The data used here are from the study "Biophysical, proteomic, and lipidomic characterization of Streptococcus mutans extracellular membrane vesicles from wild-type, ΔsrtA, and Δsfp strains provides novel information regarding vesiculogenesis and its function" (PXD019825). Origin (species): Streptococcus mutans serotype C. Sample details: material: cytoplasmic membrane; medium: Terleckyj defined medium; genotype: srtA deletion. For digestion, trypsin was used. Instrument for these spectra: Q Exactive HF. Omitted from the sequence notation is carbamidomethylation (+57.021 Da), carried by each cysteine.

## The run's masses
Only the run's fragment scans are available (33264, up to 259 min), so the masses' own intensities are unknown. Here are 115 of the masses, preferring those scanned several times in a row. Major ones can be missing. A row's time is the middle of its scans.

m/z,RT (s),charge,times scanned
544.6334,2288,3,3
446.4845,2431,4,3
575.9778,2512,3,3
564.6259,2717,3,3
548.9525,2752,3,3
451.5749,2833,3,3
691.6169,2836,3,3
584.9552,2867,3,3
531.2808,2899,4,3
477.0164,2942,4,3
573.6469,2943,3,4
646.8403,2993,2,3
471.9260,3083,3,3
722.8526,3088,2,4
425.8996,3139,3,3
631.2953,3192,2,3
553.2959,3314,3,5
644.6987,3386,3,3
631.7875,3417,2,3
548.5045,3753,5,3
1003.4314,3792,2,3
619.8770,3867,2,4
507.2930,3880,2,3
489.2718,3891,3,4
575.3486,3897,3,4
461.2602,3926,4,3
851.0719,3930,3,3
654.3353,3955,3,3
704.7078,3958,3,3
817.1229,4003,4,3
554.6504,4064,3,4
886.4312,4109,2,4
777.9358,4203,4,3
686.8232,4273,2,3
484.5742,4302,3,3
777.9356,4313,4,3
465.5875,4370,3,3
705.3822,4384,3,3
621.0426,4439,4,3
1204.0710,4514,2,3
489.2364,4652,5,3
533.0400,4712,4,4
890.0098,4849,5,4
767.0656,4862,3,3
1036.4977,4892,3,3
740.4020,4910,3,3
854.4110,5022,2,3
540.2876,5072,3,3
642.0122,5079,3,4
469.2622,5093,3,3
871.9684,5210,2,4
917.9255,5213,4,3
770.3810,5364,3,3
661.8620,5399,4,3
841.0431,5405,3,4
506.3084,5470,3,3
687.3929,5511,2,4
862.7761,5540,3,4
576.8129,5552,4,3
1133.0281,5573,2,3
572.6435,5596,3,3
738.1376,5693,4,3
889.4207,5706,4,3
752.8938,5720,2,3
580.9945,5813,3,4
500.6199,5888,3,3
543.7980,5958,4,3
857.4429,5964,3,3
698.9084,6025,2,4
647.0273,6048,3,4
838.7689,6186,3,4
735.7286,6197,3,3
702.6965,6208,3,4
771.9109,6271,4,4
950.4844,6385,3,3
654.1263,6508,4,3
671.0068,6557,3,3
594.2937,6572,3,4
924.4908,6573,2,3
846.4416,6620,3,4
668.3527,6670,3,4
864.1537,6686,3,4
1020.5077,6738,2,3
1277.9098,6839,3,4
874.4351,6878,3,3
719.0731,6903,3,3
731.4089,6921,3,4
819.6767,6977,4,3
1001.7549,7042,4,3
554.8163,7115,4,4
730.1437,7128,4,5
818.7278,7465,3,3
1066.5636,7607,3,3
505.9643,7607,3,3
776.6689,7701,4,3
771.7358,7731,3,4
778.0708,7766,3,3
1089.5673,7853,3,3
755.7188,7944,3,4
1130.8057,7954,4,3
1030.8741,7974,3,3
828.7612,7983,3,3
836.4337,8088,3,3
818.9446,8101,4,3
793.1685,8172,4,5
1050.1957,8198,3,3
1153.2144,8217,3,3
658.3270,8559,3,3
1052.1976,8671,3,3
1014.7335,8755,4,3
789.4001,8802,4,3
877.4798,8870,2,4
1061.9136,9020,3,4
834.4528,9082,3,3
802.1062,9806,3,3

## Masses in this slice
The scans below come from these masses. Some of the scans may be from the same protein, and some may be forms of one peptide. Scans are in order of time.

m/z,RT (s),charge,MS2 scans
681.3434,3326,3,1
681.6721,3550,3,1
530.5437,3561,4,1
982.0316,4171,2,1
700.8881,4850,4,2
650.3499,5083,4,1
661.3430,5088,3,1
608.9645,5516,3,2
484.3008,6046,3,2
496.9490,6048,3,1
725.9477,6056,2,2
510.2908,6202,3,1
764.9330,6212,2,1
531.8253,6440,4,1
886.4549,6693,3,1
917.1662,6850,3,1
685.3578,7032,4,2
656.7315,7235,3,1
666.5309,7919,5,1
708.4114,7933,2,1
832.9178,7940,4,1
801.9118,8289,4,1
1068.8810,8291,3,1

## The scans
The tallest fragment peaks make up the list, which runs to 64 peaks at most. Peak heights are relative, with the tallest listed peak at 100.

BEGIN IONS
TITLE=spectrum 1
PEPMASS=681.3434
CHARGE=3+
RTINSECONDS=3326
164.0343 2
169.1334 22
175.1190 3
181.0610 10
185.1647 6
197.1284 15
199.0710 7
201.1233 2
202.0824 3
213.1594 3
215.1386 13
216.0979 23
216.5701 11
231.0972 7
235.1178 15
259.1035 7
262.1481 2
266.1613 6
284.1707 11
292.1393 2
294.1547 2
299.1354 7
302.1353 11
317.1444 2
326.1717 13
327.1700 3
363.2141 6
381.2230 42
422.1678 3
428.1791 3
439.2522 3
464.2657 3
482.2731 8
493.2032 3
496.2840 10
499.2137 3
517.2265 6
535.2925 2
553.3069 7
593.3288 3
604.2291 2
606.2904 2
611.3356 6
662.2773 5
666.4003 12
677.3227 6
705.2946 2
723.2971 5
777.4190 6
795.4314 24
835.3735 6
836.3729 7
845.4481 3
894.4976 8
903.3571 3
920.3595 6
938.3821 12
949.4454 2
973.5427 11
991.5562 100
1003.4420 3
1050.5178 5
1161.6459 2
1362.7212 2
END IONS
Identified fragments:
| m/z | ion |
|---|---|
| 284.1707 | y2 +HK |
| 381.2230 | y3 +P |
| 482.2731 | y4 +T |
| 553.3069 | y5 +A |
| 666.4003 | y6 +L |
| 795.4314 | y7 +E |
| 894.4976 | y8 +V |
| 991.5562 | y9 +P |
| 496.2840 | y9²⁺ |
| 1161.6459 | y11 +GI |
| 1362.7212 | y13 +SN |
| 216.0979 | b2 +SQ |
| 317.1444 | b3 +T |
| 517.2265 | b5 +EA |
| 938.3821 | b9 |
| 266.1613 | y2-H2O |
| 363.2141 | y3-H2O |
| 464.2657 | y4-H2O |
| 535.2925 | y5-H2O |
| 777.4190 | y7-H2O |
| 973.5427 | y9-H2O |
| 199.0710 | b2-NH3 |
| 299.1354 | b3-H2O |
| 428.1791 | b4-H2O |
| 499.2137 | b5-H2O |
| 662.2773 | b6-H2O |
| 920.3595 | b9-H2O |
| 169.1334 | internal-PV-CO |
| 197.1284 | internal-PV |
| 202.0824 | internal-SN |
| 231.0972 | internal-TE |
| 235.1178 | internal-PH |
| 259.1035 | internal-SNG |
| 302.1353 | internal-TEA |
| 326.1717 | internal-PVE |
| 422.1678 | internal-YSNG |
| 439.2522 | internal-IPVE |
| 611.3356 | internal-PVELAT |
Call: SQTEAYSNGIPVELATPHK
Estimated confidence: near certain, 99%
From: Metallo-beta-lactamase domain-containing protein (SMU_303, Q8DVZ0)

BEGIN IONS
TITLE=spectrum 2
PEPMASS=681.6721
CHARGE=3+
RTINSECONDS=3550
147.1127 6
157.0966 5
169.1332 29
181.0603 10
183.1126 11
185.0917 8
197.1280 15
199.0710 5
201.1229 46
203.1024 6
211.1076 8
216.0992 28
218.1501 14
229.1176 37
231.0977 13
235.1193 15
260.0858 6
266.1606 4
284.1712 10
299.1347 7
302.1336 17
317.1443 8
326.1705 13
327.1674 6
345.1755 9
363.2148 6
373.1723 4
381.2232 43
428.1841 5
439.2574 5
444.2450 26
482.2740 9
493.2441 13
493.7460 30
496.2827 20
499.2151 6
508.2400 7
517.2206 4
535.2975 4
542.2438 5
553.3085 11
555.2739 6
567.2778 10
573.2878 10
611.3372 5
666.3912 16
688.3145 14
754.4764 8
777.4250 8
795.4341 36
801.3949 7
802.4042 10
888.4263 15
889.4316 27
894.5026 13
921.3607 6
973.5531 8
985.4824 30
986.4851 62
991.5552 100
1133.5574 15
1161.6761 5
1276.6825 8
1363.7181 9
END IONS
Compared with scan 1, this peptide measures about 0.99 Da heavier. Shared peaks include scan 1's y3, y4, y5, y6, y7, y8, y9 and y9²⁺. Shifted by that mass: scan 1's y13 to 1363.7181.
Identified fragments:
| m/z | ion |
|---|---|
| 147.1127 | y1 +K |
| 284.1712 | y2 +H |
| 381.2232 | y3 +P |
| 482.2740 | y4 +T |
| 553.3085 | y5 +A |
| 666.3912 | y6 +L |
| 795.4341 | y7 +E |
| 894.5026 | y8 +V |
| 991.5552 | y9 +P |
| 496.2827 | y9²⁺ |
| 1276.6825 | y12 +N(deam)GI |
| 1363.7181 | y13 +S |
| 216.0992 | b2 +SQ |
| 317.1443 | b3 +T |
| 517.2206 | b5 +EA |
| 266.1606 | y2-H2O |
| 363.2148 | y3-H2O |
| 535.2975 | y5-H2O |
| 777.4250 | y7-H2O |
| 973.5531 | y9-H2O |
| 199.0710 | b2-NH3 |
| 299.1347 | b3-H2O |
| 499.2151 | b5-H2O |
| 921.3607 | b9-H2O |
| 260.0858 | internal-SN(deam)G |
| 302.1336 | internal-TEA |
| 326.1705 | internal-PVE |
| 373.1723 | internal-SN(deam)GI |
| 439.2574 | internal-IPVE |
| 611.3372 | internal-PVELAT |
Call: SQTEAYSN(deam)GIPVELATPHK
Estimated confidence: near certain, 98%
From: Metallo-beta-lactamase domain-containing protein (SMU_303, Q8DVZ0)

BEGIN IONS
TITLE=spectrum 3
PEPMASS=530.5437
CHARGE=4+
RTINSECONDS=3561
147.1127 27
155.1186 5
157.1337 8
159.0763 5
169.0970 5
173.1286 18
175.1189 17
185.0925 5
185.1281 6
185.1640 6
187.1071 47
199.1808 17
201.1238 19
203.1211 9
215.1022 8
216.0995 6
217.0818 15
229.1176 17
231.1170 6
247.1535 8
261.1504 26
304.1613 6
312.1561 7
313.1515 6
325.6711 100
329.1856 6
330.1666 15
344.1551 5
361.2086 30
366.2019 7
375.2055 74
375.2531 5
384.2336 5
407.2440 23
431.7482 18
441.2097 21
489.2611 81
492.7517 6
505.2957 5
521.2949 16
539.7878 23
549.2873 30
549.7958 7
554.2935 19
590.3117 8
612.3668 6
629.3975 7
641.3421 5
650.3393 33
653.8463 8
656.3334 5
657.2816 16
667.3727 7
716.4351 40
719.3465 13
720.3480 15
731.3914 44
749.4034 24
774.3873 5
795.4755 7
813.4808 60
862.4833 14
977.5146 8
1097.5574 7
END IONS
Identified fragments:
| m/z | ion |
|---|---|
| 147.1127 | y1 +K |
| 629.3975 | y5 |
| 716.4351 | y6 +S |
| 813.4808 | y7 +P |
| 407.2440 | y7²⁺ |
| 384.2336 | b4 |
| 521.2949 | b5 +H |
| 261.1504 | b5²⁺ |
| 650.3393 | b6 +E |
| 325.6711 | b6²⁺ |
| 749.4034 | b7 +V |
| 375.2055 | b7²⁺ |
| 862.4833 | b8 +I |
| 431.7482 | b8²⁺ |
| 977.5146 | b9 +D |
| 489.2611 | b9²⁺ |
| 539.7878 | b10²⁺ +T |
| 653.8463 | b12²⁺ +LD |
| 612.3668 | y5-NH3 |
| 795.4755 | y7-H2O |
| 731.3914 | b7-H2O |
| 366.2019 | b7-H2O²⁺ |
| 185.0925 | internal-PS |
| 201.1238 | internal-EV-CO |
| 216.0995 | internal-SQ |
| 217.0818 | internal-DT |
| 229.1176 | internal-EV |
| 312.1561 | internal-IDT-H2O |
| 313.1515 | internal-PSQ |
| 330.1666 | internal-IDT |
| 344.1551 | internal-SQQ |
| 441.2097 | internal-PSQQ |
| 554.2935 | internal-PSQQI |
| 667.3727 | internal-PSQQII |
Call: RAVGHEVIDTLDPSQQIIK
Estimated confidence: near certain, 99%
From: Signal recognition particle protein (ffh, Q54431)

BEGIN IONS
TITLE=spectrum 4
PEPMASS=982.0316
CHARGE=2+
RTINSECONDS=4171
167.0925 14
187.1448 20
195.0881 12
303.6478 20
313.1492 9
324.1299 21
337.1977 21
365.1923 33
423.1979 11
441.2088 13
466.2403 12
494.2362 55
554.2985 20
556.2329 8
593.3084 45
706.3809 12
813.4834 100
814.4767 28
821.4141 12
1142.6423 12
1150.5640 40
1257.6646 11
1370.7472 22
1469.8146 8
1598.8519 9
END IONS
Relative to scan 3, this peptide measures about 156.10 Da lighter. Recurring here: that scan's y7. Shifted by that mass: scan 3's b5 to 365.1923 (b4 here), b6 to 494.2362 (b5 here), b7 to 593.3084 (b6 here), b8 to 706.3809 (b7 here), b9 to 821.4141 (b8 here).
Identified fragments:
| m/z | ion |
|---|---|
| 813.4834 | y7 |
| 1142.6423 | y10 +TLD |
| 1257.6646 | y11 +D |
| 1370.7472 | y12 +I |
| 1469.8146 | y13 +V |
| 1598.8519 | y14 +E |
| 365.1923 | b4 |
| 494.2362 | b5 +E |
| 593.3084 | b6 +V |
| 706.3809 | b7 +I |
| 821.4141 | b8 +D |
| 1150.5640 | b11 +TLD |
| 337.1977 | a4 |
| 466.2403 | a5 |
| 167.0925 | internal-GH-CO |
| 195.0881 | internal-GH |
| 313.1492 | internal-PSQ |
| 324.1299 | internal-GHE |
| 423.1979 | internal-VGHE |
| 441.2088 | internal-PSQQ |
Call: AVGHEVIDTLDPSQQIIK
Estimated confidence: very likely, 90%
From: Signal recognition particle protein (ffh, Q54431)

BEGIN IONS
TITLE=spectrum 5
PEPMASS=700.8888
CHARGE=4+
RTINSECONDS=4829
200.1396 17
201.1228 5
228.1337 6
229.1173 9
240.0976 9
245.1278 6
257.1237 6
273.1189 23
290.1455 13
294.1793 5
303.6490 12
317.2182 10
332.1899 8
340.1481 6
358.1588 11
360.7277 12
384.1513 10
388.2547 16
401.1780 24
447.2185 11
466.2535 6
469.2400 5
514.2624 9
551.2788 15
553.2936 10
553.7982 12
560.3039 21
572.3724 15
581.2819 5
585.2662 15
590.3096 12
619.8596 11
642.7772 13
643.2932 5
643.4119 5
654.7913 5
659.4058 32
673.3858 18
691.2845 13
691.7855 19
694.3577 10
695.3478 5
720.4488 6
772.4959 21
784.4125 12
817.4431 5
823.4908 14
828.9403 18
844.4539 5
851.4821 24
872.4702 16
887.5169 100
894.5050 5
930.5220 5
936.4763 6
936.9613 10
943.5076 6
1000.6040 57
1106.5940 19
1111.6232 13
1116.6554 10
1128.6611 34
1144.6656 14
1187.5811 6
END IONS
Identified fragments:
| m/z | ion |
|---|---|
| 643.4119 | y5 |
| 894.5050 | y7 +NH |
| 1106.5940 | y9 +PD |
| 553.7982 | y9²⁺ |
| 828.9403 | y15²⁺ |
| 694.3577 | y19³⁺ |
| 844.4539 | y23³⁺ |
| 720.4488 | b6 |
| 360.7277 | b6²⁺ |
| 851.4821 | b7 +M |
| 1144.6656 | b10 +PPV |
| 930.5220 | b8-H2O |
| 466.2535 | b8-NH3²⁺ |
| 823.4908 | a7 |
Call: RLVLTHMPPVPPAGIDPDNHLEILR
Estimated confidence: very likely, 90%
From: Metallo-beta-lactamase domain-containing protein (SMU_303, Q8DVZ0)

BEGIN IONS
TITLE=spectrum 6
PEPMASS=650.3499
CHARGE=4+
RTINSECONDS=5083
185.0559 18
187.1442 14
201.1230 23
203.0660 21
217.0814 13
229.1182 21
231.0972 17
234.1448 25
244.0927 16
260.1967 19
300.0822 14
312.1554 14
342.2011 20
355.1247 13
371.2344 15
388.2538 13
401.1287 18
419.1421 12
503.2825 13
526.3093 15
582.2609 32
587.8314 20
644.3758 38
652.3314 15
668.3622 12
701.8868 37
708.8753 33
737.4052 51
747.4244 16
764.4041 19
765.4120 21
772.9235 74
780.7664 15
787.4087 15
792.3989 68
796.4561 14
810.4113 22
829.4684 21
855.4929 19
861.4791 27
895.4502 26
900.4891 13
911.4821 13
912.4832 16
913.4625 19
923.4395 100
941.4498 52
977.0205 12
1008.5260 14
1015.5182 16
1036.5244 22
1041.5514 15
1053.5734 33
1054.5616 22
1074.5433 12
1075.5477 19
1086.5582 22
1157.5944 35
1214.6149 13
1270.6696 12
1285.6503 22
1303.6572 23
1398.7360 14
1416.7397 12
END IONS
Identified fragments:
| m/z | ion |
|---|---|
| 260.1967 | y2 +LK |
| 388.2538 | y3 +Q |
| 503.2825 | y4 +D |
| 855.4929 | y8 |
| 587.8314 | y10²⁺ +YR |
| 644.3758 | y11²⁺ +I |
| 701.8868 | y12²⁺ +D |
| 737.4052 | y13²⁺ +A |
| 772.9235 | y14²⁺ +A |
| 829.4684 | y15²⁺ +I |
| 780.7664 | y21³⁺ |
| 810.4113 | b7 |
| 941.4498 | b8 +M |
| 764.4041 | y14-NH3²⁺ |
| 355.1247 | b3-H2O |
| 582.2609 | b5-H2O |
| 792.3989 | b7-H2O |
| 923.4395 | b8-H2O |
| 1036.5244 | b9-H2O |
| 231.0972 | a2 |
| 201.1230 | internal-DI-CO |
| 229.1182 | internal-DI |
| 244.0927 | internal-EN |
| 526.3093 | internal-PLMIA |
Call: EENARPLMIAADIYRPAAIDQLK
Estimated confidence: near certain, 99%
From: Signal recognition particle protein (ffh, Q54431)

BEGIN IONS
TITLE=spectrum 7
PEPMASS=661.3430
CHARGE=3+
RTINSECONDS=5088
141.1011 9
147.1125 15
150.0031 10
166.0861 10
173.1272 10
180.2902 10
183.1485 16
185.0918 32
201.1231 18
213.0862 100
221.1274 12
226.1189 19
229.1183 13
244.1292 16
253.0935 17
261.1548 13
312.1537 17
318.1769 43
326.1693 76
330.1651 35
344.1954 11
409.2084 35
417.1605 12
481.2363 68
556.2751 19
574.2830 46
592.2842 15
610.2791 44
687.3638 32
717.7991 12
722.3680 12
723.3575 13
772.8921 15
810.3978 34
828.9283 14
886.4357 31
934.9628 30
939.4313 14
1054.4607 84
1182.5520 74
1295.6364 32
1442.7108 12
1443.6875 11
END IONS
Identified fragments:
| m/z | ion |
|---|---|
| 147.1125 | y1 +K |
| 261.1548 | y2 +N |
| 318.1769 | y3 +G |
| 481.2363 | y4 +Y |
| 610.2791 | y5 +E |
| 723.3575 | y6 +I |
| 810.3978 | y7 +S |
| 939.4313 | y8 +E |
| 1054.4607 | y9 +D |
| 1182.5520 | y10 +K |
| 1295.6364 | y11 +I |
| 1442.7108 | y12 +F |
| 828.9283 | y14²⁺ +LT |
| 886.4357 | y15²⁺ +D |
| 934.9628 | y16²⁺ +P |
| 326.1693 | b3 +IPD |
| 687.3638 | b6 +LTF |
| 244.1292 | y2-NH3 |
| 183.1485 | a2 |
| 173.1272 | internal-SI-CO |
| 185.0918 | internal-PD-CO |
| 201.1231 | internal-SI |
| 213.0862 | internal-PD |
| 229.1183 | internal-DL |
| 312.1537 | internal-DLT-H2O |
| 330.1651 | internal-DLT |
| 574.2830 | internal-PDLTF |
Call: IPDLTFIKDESIEYGNK
Estimated confidence: near certain, 99%
From: Ribosome-binding factor A (rbfA, Q8DVP8)

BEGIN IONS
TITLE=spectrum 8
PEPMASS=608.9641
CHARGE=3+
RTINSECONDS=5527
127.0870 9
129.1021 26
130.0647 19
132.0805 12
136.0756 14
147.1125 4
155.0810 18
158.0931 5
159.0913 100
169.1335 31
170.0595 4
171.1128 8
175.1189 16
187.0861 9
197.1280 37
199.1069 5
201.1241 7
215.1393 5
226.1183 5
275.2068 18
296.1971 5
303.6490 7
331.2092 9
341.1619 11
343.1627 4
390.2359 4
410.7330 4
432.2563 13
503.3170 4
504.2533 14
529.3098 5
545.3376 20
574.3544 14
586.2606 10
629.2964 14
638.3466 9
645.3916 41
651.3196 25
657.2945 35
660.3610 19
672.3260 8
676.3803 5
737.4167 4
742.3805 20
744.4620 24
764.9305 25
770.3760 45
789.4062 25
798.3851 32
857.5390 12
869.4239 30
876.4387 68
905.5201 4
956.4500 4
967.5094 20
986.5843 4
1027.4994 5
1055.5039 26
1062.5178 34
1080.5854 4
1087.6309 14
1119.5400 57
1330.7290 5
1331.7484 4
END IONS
Identified fragments:
| m/z | ion |
|---|---|
| 175.1189 | y1 +R |
| 504.2533 | y4 +NQS |
| 651.3196 | y5 +F |
| 798.3851 | y6 +F |
| 869.4239 | y7 +A |
| 1055.5039 | y8 +W |
| 586.2606 | b5 |
| 657.2945 | b6 +A |
| 770.3760 | b7 +I |
| 956.4500 | b8 +W |
| 1027.4994 | b9 +A |
| 158.0931 | y1-NH3 |
| 629.2964 | a6 |
| 742.3805 | a7 |
| 159.0913 | W immonium |
Call: ARDENAIWAFFNQSR
Estimated confidence: near certain, 99%
From: Prephenate dehydrogenase (IGS65_004185, A0AAX1K4V0)
Probably mixed in: SDLVFEDITKFPAVSR [z=3] - y4 432.2563, y5 529.3098, y6 676.3803, y8 905.5201

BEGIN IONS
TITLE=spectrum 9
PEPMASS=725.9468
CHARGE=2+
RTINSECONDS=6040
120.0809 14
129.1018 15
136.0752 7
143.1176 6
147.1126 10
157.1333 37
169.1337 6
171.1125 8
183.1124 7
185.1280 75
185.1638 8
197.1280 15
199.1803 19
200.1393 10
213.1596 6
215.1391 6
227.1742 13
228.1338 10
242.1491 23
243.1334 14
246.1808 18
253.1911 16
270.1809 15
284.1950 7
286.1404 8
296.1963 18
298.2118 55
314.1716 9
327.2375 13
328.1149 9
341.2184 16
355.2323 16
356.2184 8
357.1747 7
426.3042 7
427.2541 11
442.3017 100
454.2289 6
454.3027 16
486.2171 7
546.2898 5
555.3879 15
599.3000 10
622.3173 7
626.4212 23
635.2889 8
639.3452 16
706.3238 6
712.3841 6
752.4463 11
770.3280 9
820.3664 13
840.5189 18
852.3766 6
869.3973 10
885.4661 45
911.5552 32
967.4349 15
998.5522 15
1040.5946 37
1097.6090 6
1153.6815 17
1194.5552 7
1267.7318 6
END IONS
Identified fragments:
| m/z | ion |
|---|---|
| 147.1126 | y1 +K |
| 246.1808 | y2 +V |
| 442.3017 | y4 +PV |
| 555.3879 | y5 +L |
| 626.4212 | y6 +A |
| 840.5189 | y8 +DV |
| 911.5552 | y9 +A |
| 1040.5946 | y10 +E |
| 1153.6815 | y11 +L |
| 185.1280 | b2 +LA |
| 298.2118 | b3 +L |
| 129.1018 | y1-H2O |
| 327.2375 | y3-H2O |
| 157.1333 | a2 |
| 143.1176 | internal-VA-CO |
| 169.1337 | internal-PV-CO |
| 171.1125 | internal-VA |
| 197.1280 | internal-PV |
| 199.1803 | internal-LL-CO |
| 215.1391 | internal-LE-CO |
| 227.1742 | internal-LL |
| 243.1334 | internal-LE |
| 284.1950 | internal-VAL |
| 286.1404 | internal-ADV |
| 296.1963 | internal-PVV |
| 314.1716 | internal-LEA |
| 356.2184 | internal-LLE |
| 357.1747 | internal-ADVA |
| 427.2541 | internal-ALLE |
Call: LALLEADVALPVVK
Estimated confidence: near certain, 99%
From: Signal recognition particle protein (ffh, Q54431)

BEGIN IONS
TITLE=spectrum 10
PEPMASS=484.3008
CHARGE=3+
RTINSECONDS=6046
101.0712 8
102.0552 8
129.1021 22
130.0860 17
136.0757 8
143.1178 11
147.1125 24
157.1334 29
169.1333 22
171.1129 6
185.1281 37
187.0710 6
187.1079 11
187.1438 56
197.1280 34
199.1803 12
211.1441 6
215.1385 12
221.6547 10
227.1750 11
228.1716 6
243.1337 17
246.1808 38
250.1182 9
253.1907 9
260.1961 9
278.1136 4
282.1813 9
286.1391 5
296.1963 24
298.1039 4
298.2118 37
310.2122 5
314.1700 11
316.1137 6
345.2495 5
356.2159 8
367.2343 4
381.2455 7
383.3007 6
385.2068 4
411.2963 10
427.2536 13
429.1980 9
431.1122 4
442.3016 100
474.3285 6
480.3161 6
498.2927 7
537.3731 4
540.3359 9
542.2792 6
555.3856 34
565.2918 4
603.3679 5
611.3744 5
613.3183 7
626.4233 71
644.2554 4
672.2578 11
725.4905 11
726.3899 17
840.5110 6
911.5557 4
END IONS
The same neutral mass as scan 9, at another charge and at about the same time. The peaks in common include scan 9's b3, y1, y2, y4, y5, y6, y8 and y9.
Identified fragments:
| m/z | ion |
|---|---|
| 147.1125 | y1 +K |
| 246.1808 | y2 +V |
| 345.2495 | y3 +V |
| 442.3016 | y4 +P |
| 221.6547 | y4²⁺ |
| 555.3856 | y5 +L |
| 626.4233 | y6 +A |
| 725.4905 | y7 +V |
| 840.5110 | y8 +D |
| 911.5557 | y9 +A |
| 185.1281 | b2 +LA |
| 298.2118 | b3 +L |
| 411.2963 | b4 +L |
| 540.3359 | b5 +E |
| 611.3744 | b6 +A |
| 129.1021 | y1-H2O |
| 130.0860 | y1-NH3 |
| 228.1716 | y2-H2O |
| 157.1334 | a2 |
| 383.3007 | a4 |
| 143.1178 | internal-VA-CO |
| 169.1333 | internal-PV-CO |
| 171.1129 | internal-VA |
| 187.0710 | internal-AD |
| 197.1280 | internal-PV |
| 199.1803 | internal-LL-CO |
| 211.1441 | internal-LP |
| 215.1385 | internal-LE-CO |
| 227.1750 | internal-LL |
| 243.1337 | internal-LE |
| 282.1813 | internal-ALP |
| 286.1391 | internal-ADV |
| 296.1963 | internal-PVV |
| 298.1039 | internal-EAD-H2O |
| 310.2122 | internal-LPV |
| 314.1700 | internal-LEA |
| 316.1137 | internal-EAD |
| 356.2159 | internal-LLE |
| 427.2536 | internal-ALLE |
| 429.1980 | internal-LEAD |
| 102.0552 | E immonium |
Call: LALLEADVALPVVK
Estimated confidence: near certain, 99%
From: Signal recognition particle protein (ffh, Q54431)

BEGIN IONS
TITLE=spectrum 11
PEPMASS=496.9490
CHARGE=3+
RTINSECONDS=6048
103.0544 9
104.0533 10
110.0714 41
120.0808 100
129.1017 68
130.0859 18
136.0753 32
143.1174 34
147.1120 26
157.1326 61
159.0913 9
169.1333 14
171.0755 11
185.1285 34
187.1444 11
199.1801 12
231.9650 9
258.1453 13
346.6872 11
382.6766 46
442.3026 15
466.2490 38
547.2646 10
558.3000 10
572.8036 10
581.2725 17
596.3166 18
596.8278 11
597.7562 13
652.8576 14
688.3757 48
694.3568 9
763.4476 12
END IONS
Identified fragments:
| m/z | ion |
|---|---|
| 147.1120 | y1 +K |
| 442.3026 | y4 +PVV |
| 596.3166 | y11²⁺ |
| 652.8576 | y12²⁺ +L |
| 688.3757 | y13²⁺ +A |
| 185.1285 | b2 +LA |
| 129.1017 | y1-H2O |
| 130.0859 | y1-NH3 |
| 157.1326 | a2 |
Call: LALLEADVALPVVK with a calcium ion in place of two protons (+37.947 Da); the site is not settled
Estimated confidence: toss-up, 40%
From: Signal recognition particle protein (ffh, Q54431), if the peptide is right

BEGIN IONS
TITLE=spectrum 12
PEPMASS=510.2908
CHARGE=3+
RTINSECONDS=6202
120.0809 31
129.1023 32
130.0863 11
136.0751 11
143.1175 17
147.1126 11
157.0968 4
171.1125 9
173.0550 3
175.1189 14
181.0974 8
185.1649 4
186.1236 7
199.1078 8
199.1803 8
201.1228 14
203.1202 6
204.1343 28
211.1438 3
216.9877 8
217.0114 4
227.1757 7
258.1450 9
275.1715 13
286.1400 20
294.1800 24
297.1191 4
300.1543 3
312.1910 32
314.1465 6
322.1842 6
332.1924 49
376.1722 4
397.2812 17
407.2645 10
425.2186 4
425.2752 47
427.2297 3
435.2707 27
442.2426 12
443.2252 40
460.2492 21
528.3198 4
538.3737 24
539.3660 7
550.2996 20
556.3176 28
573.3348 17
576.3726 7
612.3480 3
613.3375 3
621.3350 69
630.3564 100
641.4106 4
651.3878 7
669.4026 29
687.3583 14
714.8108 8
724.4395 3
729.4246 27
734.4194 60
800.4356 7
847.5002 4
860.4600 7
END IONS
Identified fragments:
| m/z | ion |
|---|---|
| 147.1126 | y1 +K |
| 204.1343 | y2 +G |
| 275.1715 | y3 +A |
| 332.1924 | y4 +G |
| 460.2492 | y5 +Q |
| 573.3348 | y6 +L |
| 630.3564 | y7 +G |
| 729.4246 | y8 +V |
| 860.4600 | y9 +M |
| 211.1438 | b2 +IP |
| 312.1910 | b3 +T |
| 425.2752 | b4 +I |
| 669.4026 | b6 +IM |
| 800.4356 | b7 +M |
| 129.1023 | y1-H2O |
| 130.0863 | y1-NH3 |
| 186.1236 | y2-H2O |
| 258.1450 | y3-NH3 |
| 443.2252 | y5-NH3 |
| 294.1800 | b3-H2O |
| 407.2645 | b4-H2O |
| 651.3878 | b6-H2O |
| 397.2812 | a4 |
| 143.1175 | internal-GL-CO |
| 157.0968 | internal-VG |
| 171.1125 | internal-GL |
| 181.0974 | internal-PT-H2O |
| 199.1078 | internal-PT |
| 199.1803 | internal-II-CO |
| 227.1757 | internal-II |
| 314.1465 | internal-QGAG |
| 376.1722 | internal-IMM |
| 556.3176 | internal-PTIIM |
| 687.3583 | internal-PTIIMM |
Call: IPTIIMMVGLQGAGK
Estimated confidence: near certain, 99%
From: Signal recognition particle protein (ffh, Q54431)

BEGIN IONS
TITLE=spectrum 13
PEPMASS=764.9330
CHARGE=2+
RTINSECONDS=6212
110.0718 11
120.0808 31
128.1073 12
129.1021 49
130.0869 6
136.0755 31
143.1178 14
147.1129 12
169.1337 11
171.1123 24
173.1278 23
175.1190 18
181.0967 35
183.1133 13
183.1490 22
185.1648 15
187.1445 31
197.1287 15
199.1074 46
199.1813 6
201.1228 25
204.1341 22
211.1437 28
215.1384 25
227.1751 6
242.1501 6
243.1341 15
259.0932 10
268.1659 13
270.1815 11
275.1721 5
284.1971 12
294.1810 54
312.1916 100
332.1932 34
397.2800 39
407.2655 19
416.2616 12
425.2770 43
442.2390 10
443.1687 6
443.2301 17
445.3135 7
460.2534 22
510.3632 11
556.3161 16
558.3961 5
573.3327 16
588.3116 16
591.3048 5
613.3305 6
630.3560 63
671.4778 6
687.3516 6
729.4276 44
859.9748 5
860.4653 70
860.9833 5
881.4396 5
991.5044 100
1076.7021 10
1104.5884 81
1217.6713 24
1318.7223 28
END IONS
The same neutral mass as scan 12, in a different charge state and at about the same time. The peaks in common include scan 12's y2, y3, y4, y5, y6, y7, y8 and y9.
Identified fragments:
| m/z | ion |
|---|---|
| 147.1129 | y1 +K |
| 204.1341 | y2 +G |
| 275.1721 | y3 +A |
| 332.1932 | y4 +G |
| 460.2534 | y5 +Q |
| 573.3327 | y6 +L |
| 630.3560 | y7 +G |
| 729.4276 | y8 +V |
| 860.4653 | y9 +M |
| 991.5044 | y10 +M |
| 1104.5884 | y11 +I |
| 1217.6713 | y12 +I |
| 1318.7223 | y13 +T |
| 211.1437 | b2 +IP |
| 312.1916 | b3 +T |
| 425.2770 | b4 +I |
| 129.1021 | y1-H2O |
| 130.0869 | y1-NH3 |
| 613.3305 | y7-NH3 |
| 294.1810 | b3-H2O |
| 407.2655 | b4-H2O |
| 183.1490 | a2 |
| 284.1971 | a3 |
| 397.2800 | a4 |
| 143.1178 | internal-GL-CO |
| 171.1123 | internal-GL |
| 181.0967 | internal-PT-H2O |
| 187.1445 | internal-TI-CO |
| 197.1287 | internal-TI-H2O |
| 199.1074 | internal-PT |
| 199.1813 | internal-II-CO |
| 215.1384 | internal-TI |
| 227.1751 | internal-II |
| 242.1501 | internal-LQ |
| 270.1815 | internal-VGL |
| 556.3161 | internal-PTIIM |
| 687.3516 | internal-PTIIMM |
Call: IPTIIMMVGLQGAGK
Estimated confidence: near certain, 99%
From: Signal recognition particle protein (ffh, Q54431)

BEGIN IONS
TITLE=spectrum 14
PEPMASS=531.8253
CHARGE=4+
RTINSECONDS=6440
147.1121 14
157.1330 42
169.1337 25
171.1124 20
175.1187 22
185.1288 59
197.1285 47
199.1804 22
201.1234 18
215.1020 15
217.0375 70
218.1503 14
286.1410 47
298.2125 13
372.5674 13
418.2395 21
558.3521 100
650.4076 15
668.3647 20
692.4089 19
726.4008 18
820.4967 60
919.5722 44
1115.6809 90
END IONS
Compared with scan 10, the neutral mass is about 673.39 Da heavier. Recurring here: scan 10's b2 and b3. Moved by the same mass, divided by the ion's charge: that scan's y1 to 820.4967 (y6 here), y2 to 919.5722 (y7 here), y4 to 1115.6809 (y9 here), y4²⁺ to 558.3521 (y9²⁺ here).
Identified fragments:
| m/z | ion |
|---|---|
| 175.1187 | y1 +R |
| 692.4089 | y5 |
| 820.4967 | y6 +K |
| 919.5722 | y7 +V |
| 1115.6809 | y9 +PV |
| 558.3521 | y9²⁺ |
| 372.5674 | y9³⁺ |
| 650.4076 | y11²⁺ +AL |
| 185.1288 | b2 +LA |
| 298.2125 | b3 +L |
| 726.4008 | b7 |
| 157.1330 | a2 |
| 169.1337 | internal-PV-CO |
| 171.1124 | internal-VA |
| 197.1285 | internal-PV |
| 215.1020 | internal-DV |
| 286.1410 | internal-ADV |
Call: LALLEADVALPVVKEFIKR
Estimated confidence: near certain, 99%
From: Signal recognition particle protein (ffh, Q54431)

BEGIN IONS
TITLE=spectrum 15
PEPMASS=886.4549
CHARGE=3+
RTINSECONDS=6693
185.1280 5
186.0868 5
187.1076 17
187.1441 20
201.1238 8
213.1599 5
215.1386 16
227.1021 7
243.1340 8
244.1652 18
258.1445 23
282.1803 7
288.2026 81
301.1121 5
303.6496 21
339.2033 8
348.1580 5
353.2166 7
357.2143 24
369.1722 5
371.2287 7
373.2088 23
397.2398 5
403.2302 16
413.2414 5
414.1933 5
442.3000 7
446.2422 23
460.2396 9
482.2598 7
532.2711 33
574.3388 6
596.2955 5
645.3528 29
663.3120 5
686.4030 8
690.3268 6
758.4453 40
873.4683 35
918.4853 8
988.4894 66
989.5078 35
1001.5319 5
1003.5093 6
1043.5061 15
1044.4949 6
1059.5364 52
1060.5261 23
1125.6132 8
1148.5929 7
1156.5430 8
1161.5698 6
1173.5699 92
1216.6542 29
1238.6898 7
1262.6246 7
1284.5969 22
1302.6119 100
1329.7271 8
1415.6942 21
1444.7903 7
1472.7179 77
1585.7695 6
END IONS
Identified fragments:
| m/z | ion |
|---|---|
| 373.2088 | y3 +PEK |
| 187.1076 | y3²⁺ |
| 460.2396 | y4 +S |
| 686.4030 | y6 +LL |
| 1001.5319 | y8 +WE |
| 1148.5929 | y9 +F |
| 663.3120 | b13²⁺ |
| 258.1445 | y2-H2O |
| 690.3268 | b14-NH3²⁺ |
Call: (pyro)-QSLINNGGGHLNHALFWELLSPEK
Estimated confidence: very likely, 90%
From: Superoxide dismutase [Mn/Fe] (sodA, P09738)

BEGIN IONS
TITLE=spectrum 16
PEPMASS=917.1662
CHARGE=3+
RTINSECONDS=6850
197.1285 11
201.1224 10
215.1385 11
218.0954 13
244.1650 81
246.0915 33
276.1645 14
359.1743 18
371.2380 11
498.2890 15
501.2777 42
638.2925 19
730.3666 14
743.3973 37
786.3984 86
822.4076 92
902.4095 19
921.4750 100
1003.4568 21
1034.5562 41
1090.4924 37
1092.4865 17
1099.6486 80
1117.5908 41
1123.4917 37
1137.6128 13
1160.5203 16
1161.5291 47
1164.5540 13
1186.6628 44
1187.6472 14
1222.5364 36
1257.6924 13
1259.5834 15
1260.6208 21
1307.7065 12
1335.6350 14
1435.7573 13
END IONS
Identified fragments:
| m/z | ion |
|---|---|
| 244.1650 | y2 +PK |
| 1099.6486 | y10 |
| 201.1224 | b2 +LS |
| 638.2925 | b6 |
| 822.4076 | b8 +LA |
| 921.4750 | b9 +V |
| 1034.5562 | b10 +L |
| 1117.5908 | b11-H2O |
| 197.1285 | internal-PV |
| 215.1385 | internal-LT |
Call: LSNHDALAVLTLDEASPVTVQFAIPK
Estimated confidence: very likely, 90%
From: Heat-inducible transcription repressor HrcA (hrcA, O06940)

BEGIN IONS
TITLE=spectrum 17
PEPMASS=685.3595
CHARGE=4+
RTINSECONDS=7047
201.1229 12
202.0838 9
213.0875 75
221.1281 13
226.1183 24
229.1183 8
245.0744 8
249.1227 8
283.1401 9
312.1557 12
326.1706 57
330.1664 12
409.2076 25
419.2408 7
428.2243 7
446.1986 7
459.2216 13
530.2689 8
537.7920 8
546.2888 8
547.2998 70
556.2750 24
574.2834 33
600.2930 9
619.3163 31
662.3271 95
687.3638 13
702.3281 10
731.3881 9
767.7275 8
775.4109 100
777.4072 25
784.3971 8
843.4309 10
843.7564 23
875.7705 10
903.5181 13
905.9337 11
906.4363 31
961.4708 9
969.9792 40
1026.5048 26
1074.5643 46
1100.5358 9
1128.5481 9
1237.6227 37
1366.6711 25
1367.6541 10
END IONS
Compared with scan 7, the neutral mass is about 756.40 Da heavier. Recurring here: scan 7's b3 and b6. Shifted by that mass: scan 7's y1 to 903.5181 (y7 here), y3 to 1074.5643 (y9 here), y4 to 1237.6227 (y10 here), y5 to 1366.6711 (y11 here).
Identified fragments:
| m/z | ion |
|---|---|
| 419.2408 | y3 +MLR |
| 547.2998 | y4 +Q |
| 662.3271 | y5 +D |
| 775.4109 | y6 +I |
| 903.5181 | y7 +K |
| 1074.5643 | y9 +GN |
| 537.7920 | y9²⁺ |
| 1237.6227 | y10 +Y |
| 619.3163 | y10²⁺ |
| 1366.6711 | y11 +E |
| 905.9337 | y15²⁺ |
| 969.9792 | y16²⁺ +K |
| 1026.5048 | y17²⁺ +I |
| 843.4309 | y21³⁺ |
| 875.7705 | y22³⁺ +P |
| 326.1706 | b3 +IPD |
| 687.3638 | b6 +LTF |
| 731.3881 | b19³⁺ |
| 530.2689 | y4-NH3 |
| 961.4708 | y16-NH3²⁺ |
| 201.1229 | internal-SI |
| 213.0875 | internal-PD |
| 221.1281 | internal-TF-CO |
| 229.1183 | internal-DL |
| 245.0744 | internal-DE |
| 249.1227 | internal-TF |
| 312.1557 | internal-DLT-H2O |
| 330.1664 | internal-DLT |
| 574.2834 | internal-PDLTF |
Call: IPDLTFIKDESIEYGNKIDQMLR
Estimated confidence: near certain, 99%
From: Ribosome-binding factor A (rbfA, Q8DVP8)

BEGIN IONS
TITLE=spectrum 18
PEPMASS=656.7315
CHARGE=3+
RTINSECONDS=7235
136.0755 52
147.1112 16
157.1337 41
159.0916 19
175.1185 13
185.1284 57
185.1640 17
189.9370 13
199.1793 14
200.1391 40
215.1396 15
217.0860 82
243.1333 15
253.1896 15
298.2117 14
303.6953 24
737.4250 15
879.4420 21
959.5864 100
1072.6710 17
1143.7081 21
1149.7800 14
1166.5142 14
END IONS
Against scan 14, the neutral mass is about 156.10 Da lighter. Shared peaks include that scan's b2 and b3. Moved by the same mass: scan 14's y9 to 959.5864 (y8 here).
Identified fragments:
| m/z | ion |
|---|---|
| 147.1112 | y1 +K |
| 959.5864 | y8 |
| 1072.6710 | y9 +L |
| 1143.7081 | y10 +A |
| 185.1284 | b2 +LA |
| 298.2117 | b3 +L |
| 157.1337 | a2 |
| 215.1396 | internal-LE-CO |
| 243.1333 | internal-LE |
Call: LALLEADVALPVVKEFIK
Estimated confidence: very likely, 90%
From: Signal recognition particle protein (ffh, Q54431)

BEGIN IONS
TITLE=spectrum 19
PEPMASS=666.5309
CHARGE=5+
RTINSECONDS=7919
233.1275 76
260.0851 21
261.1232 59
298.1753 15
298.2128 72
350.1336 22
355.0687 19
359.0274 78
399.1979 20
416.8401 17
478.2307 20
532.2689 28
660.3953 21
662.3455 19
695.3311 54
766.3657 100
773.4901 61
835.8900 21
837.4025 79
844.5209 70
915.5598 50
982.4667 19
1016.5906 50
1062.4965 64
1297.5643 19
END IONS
Identified fragments:
| m/z | ion |
|---|---|
| 399.1979 | y3 +HDK |
| 982.4667 | y8 |
| 1297.5643 | y11 +DAE |
| 835.8900 | y14²⁺ +PYI |
| 298.2128 | b3 +AIL |
Call: AILLPDLPYAYDALEPYIDAETMTLHHDK
Estimated confidence: toss-up, 60%
From: Superoxide dismutase [Mn/Fe] (sodA, P09738), if the peptide is right
Probably mixed in: IGYNLELSGDVAAYGQAEK [z=3] - y5 532.2689, y6 695.3311, y7 766.3657, y8 837.4025, b10 1062.4965

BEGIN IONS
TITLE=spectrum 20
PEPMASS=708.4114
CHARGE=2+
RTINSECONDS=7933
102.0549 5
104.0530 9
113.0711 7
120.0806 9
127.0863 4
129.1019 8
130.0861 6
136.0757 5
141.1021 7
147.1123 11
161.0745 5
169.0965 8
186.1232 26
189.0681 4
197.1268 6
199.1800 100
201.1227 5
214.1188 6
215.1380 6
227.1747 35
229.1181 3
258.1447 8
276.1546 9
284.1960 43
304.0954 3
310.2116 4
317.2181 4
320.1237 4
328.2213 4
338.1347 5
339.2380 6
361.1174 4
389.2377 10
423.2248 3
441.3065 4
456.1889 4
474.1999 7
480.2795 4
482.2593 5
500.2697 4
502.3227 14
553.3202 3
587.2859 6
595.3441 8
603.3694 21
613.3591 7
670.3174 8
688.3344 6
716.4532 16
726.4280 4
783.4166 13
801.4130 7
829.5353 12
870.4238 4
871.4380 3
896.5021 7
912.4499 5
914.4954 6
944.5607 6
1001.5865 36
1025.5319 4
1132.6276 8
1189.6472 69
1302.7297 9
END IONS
Identified fragments:
| m/z | ion |
|---|---|
| 147.1123 | y1 +K |
| 276.1546 | y2 +E |
| 389.2377 | y3 +I |
| 502.3227 | y4 +L |
| 603.3694 | y5 +T |
| 716.4532 | y6 +L |
| 829.5353 | y7 +L |
| 944.5607 | y8 +D |
| 1001.5865 | y9 +G |
| 1132.6276 | y10 +M |
| 1189.6472 | y11 +G |
| 1302.7297 | y12 +L |
| 227.1747 | b2 +IL |
| 284.1960 | b3 +G |
| 587.2859 | b6 +MGD |
| 914.4954 | b9 +LLT |
| 129.1019 | y1-H2O |
| 130.0861 | y1-NH3 |
| 258.1447 | y2-H2O |
| 199.1800 | a2 |
| 161.0745 | internal-GM-CO |
| 189.0681 | internal-GM |
| 197.1268 | internal-LT-H2O |
| 201.1227 | internal-DL-CO |
| 215.1380 | internal-LT |
| 229.1181 | internal-DL |
| 304.0954 | internal-MGD |
| 310.2116 | internal-LLT-H2O |
| 328.2213 | internal-LLT |
| 361.1174 | internal-GMGD |
| 441.3065 | internal-LLTL |
| 102.0549 | E immonium |
| 104.0530 | M immonium |
Call: ILGMGDLLTLIEK
Estimated confidence: near certain, 99%
From: Signal recognition particle protein (ffh, Q54431)

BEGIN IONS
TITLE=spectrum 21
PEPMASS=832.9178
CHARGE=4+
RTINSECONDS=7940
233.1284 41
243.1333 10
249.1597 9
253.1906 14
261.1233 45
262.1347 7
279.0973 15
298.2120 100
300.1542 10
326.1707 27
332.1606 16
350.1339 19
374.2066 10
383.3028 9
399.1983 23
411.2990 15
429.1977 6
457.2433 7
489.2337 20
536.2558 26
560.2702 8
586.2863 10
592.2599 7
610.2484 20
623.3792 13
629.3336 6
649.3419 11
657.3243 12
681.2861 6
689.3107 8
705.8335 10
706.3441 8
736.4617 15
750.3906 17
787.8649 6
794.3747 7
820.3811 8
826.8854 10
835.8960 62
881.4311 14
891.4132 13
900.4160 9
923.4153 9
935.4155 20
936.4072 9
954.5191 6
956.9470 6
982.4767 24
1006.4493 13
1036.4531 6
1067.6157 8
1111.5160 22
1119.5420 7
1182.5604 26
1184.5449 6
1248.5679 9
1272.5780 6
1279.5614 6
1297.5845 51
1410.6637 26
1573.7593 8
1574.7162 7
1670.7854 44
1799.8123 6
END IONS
Identified fragments:
| m/z | ion |
|---|---|
| 262.1347 | y2 +DK |
| 399.1983 | y3 +H |
| 536.2558 | y4 +H |
| 649.3419 | y5 +L |
| 750.3906 | y6 +T |
| 881.4311 | y7 +M |
| 982.4767 | y8 +T |
| 1111.5160 | y9 +E |
| 1182.5604 | y10 +A |
| 1297.5845 | y11 +D |
| 1410.6637 | y12 +I |
| 705.8335 | y12²⁺ |
| 1670.7854 | y14 +PY |
| 835.8960 | y14²⁺ |
| 1799.8123 | y15 +E |
| 900.4160 | y15²⁺ |
| 956.9470 | y16²⁺ +L |
| 1248.5679 | y21²⁺ |
| 298.2120 | b3 +AIL |
| 411.2990 | b4 +L |
| 623.3792 | b6 +PD |
| 736.4617 | b7 +L |
| 1067.6157 | b10 +PYA |
| 1279.5614 | y11-H2O |
| 826.8854 | y14-H2O²⁺ |
| 891.4132 | y15-H2O²⁺ |
| 383.3028 | a4 |
| 233.1284 | internal-PY-CO |
| 243.1333 | internal-LE |
| 261.1233 | internal-PY |
| 279.0973 | internal-YD |
| 300.1542 | internal-DAL |
| 326.1707 | internal-LPD |
| 332.1606 | internal-PYA |
| 350.1339 | internal-AYD |
| 374.2066 | internal-LPY |
| 429.1977 | internal-DALE |
| 489.2337 | internal-DLPY |
| 560.2702 | internal-PYIDA |
| 586.2863 | internal-PDLPY |
| 610.2484 | internal-PYAYD |
| 657.3243 | internal-PDLPYA |
| 681.2861 | internal-PYAYDA |
| 689.3107 | internal-PYIDAE |
Call: AILLPDLPYAYDALEPYIDAETMTLHHDK
Estimated confidence: near certain, 99%
From: Superoxide dismutase [Mn/Fe] (sodA, P09738)

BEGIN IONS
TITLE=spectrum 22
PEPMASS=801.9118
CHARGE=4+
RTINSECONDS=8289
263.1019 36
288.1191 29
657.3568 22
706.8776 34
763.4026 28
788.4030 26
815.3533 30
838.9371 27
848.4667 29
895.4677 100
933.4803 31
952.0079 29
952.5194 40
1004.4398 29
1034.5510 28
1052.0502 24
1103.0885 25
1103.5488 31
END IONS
Identified fragments:
| m/z | ion |
|---|---|
| 1034.5510 | y8 |
| 788.4030 | y13²⁺ |
| 895.4677 | y15²⁺ +LT |
| 952.0079 | y16²⁺ +L |
| 815.3533 | b8 |
| 288.1191 | internal-AES |
Call: IAESEPGMWTSILLTNQEAVLDRIENFK
Estimated confidence: toss-up, 60%
From: Prephenate dehydrogenase (IGS65_004185, A0AAX1K4V0), if the peptide is right

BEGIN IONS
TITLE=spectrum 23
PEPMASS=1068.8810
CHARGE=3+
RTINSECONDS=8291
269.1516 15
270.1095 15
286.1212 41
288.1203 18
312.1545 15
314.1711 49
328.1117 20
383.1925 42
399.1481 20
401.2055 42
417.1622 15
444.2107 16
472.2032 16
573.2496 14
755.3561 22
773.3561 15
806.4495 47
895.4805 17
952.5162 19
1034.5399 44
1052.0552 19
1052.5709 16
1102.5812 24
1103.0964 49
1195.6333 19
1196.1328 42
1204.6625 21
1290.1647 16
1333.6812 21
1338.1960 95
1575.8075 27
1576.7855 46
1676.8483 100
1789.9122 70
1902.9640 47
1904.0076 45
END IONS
Identified fragments:
| m/z | ion |
|---|---|
| 806.4495 | y6 |
| 1204.6625 | y10 |
| 1575.8075 | y13 +NQE |
| 1676.8483 | y14 +T |
| 1789.9122 | y15 +L |
| 895.4805 | y15²⁺ |
| 1052.0552 | y18²⁺ +SIL |
| 1102.5812 | y19²⁺ +T |
| 1195.6333 | y20²⁺ +W |
| 1338.1960 | y23²⁺ +PGM |
| 314.1711 | b3 +IAE |
| 401.2055 | b4 +S |
| 383.1925 | b4-H2O |
| 270.1095 | internal-AES-H2O |
| 286.1212 | internal-PGM |
| 288.1203 | internal-AES |
| 417.1622 | internal-AESE |
| 472.2032 | internal-PGMW |
| 573.2496 | internal-PGMWT |
| 1196.1328 | y20²⁺+i |
Call: IAESEPGMWTSILLTNQEAVLDRIENFK
Estimated confidence: very likely, 90%
From: Prephenate dehydrogenase (IGS65_004185, A0AAX1K4V0)

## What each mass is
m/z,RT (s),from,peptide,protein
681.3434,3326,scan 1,SQTEAYSNGIPVELATPHK,Metallo-beta-lactamase domain-containing protein (Q8DVZ0)
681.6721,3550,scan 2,SQTEAYSN(deam)GIPVELATPHK,Metallo-beta-lactamase domain-containing protein (Q8DVZ0)
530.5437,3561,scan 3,RAVGHEVIDTLDPSQQIIK,ffh
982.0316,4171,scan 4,AVGHEVIDTLDPSQQIIK,ffh
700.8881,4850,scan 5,RLVLTHMPPVPPAGIDPDNHLEILR,Metallo-beta-lactamase domain-containing protein (Q8DVZ0)
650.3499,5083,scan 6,EENARPLMIAADIYRPAAIDQLK,ffh
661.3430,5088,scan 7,IPDLTFIKDESIEYGNK,rbfA
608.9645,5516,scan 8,ARDENAIWAFFNQSR,Prephenate dehydrogenase (A0AAX1K4V0)
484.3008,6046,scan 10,LALLEADVALPVVK,ffh
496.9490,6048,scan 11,"LALLEADVALPVVK and a calcium ion in place of two protons (+37.947 Da), position not fixed by the fragments (only a guess)","ffh, if the peptide is right"
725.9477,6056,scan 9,LALLEADVALPVVK,ffh
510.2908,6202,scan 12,IPTIIMMVGLQGAGK,ffh
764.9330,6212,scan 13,IPTIIMMVGLQGAGK,ffh
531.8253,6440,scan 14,LALLEADVALPVVKEFIKR,ffh
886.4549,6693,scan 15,(pyro)-QSLINNGGGHLNHALFWELLSPEK,sodA
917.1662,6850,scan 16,LSNHDALAVLTLDEASPVTVQFAIPK,hrcA
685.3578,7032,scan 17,IPDLTFIKDESIEYGNKIDQMLR,rbfA
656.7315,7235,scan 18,LALLEADVALPVVKEFIK,ffh
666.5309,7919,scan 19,AILLPDLPYAYDALEPYIDAETMTLHHDK (uncertain),"sodA, if the peptide is right"
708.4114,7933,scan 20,ILGMGDLLTLIEK,ffh
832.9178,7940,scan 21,AILLPDLPYAYDALEPYIDAETMTLHHDK,sodA
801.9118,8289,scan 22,IAESEPGMWTSILLTNQEAVLDRIENFK (uncertain),"Prephenate dehydrogenase (A0AAX1K4V0), if the peptide is right"
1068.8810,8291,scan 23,IAESEPGMWTSILLTNQEAVLDRIENFK,Prephenate dehydrogenase (A0AAX1K4V0)

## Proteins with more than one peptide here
- Scans 1, 2 and 5: 2 peptides of Metallo-beta-lactamase domain-containing protein (SMU_303, Q8DVZ0). These scans cover residues 208-251 of its 258 residues.
- Scans 3, 4, 6, 9, 10, 12, 13, 14, 18 and 20: 8 peptides of Signal recognition particle protein (ffh, Q54431). These scans cover residues 37-55, 59-77, 100-114, 128-150 and 295-307 of its 516 residues. Scan 11 may belong here too.
- Scans 7 and 17: 2 peptides of Ribosome-binding factor A (rbfA, Q8DVP8). These scans cover residues 88-110 of its 116 residues.
- Scans 8 and 23: 2 peptides of Prephenate dehydrogenase (IGS65_004185, A0AAX1K4V0). These scans cover residues 227-254 and 266-280 of its 368 residues. Scan 22 may belong here too.
- Scans 15 and 21: 2 peptides of Superoxide dismutase [Mn/Fe] (sodA, P09738). These scans cover residues 2-30 and 69-92 of its 203 residues. Scan 19 may belong here too.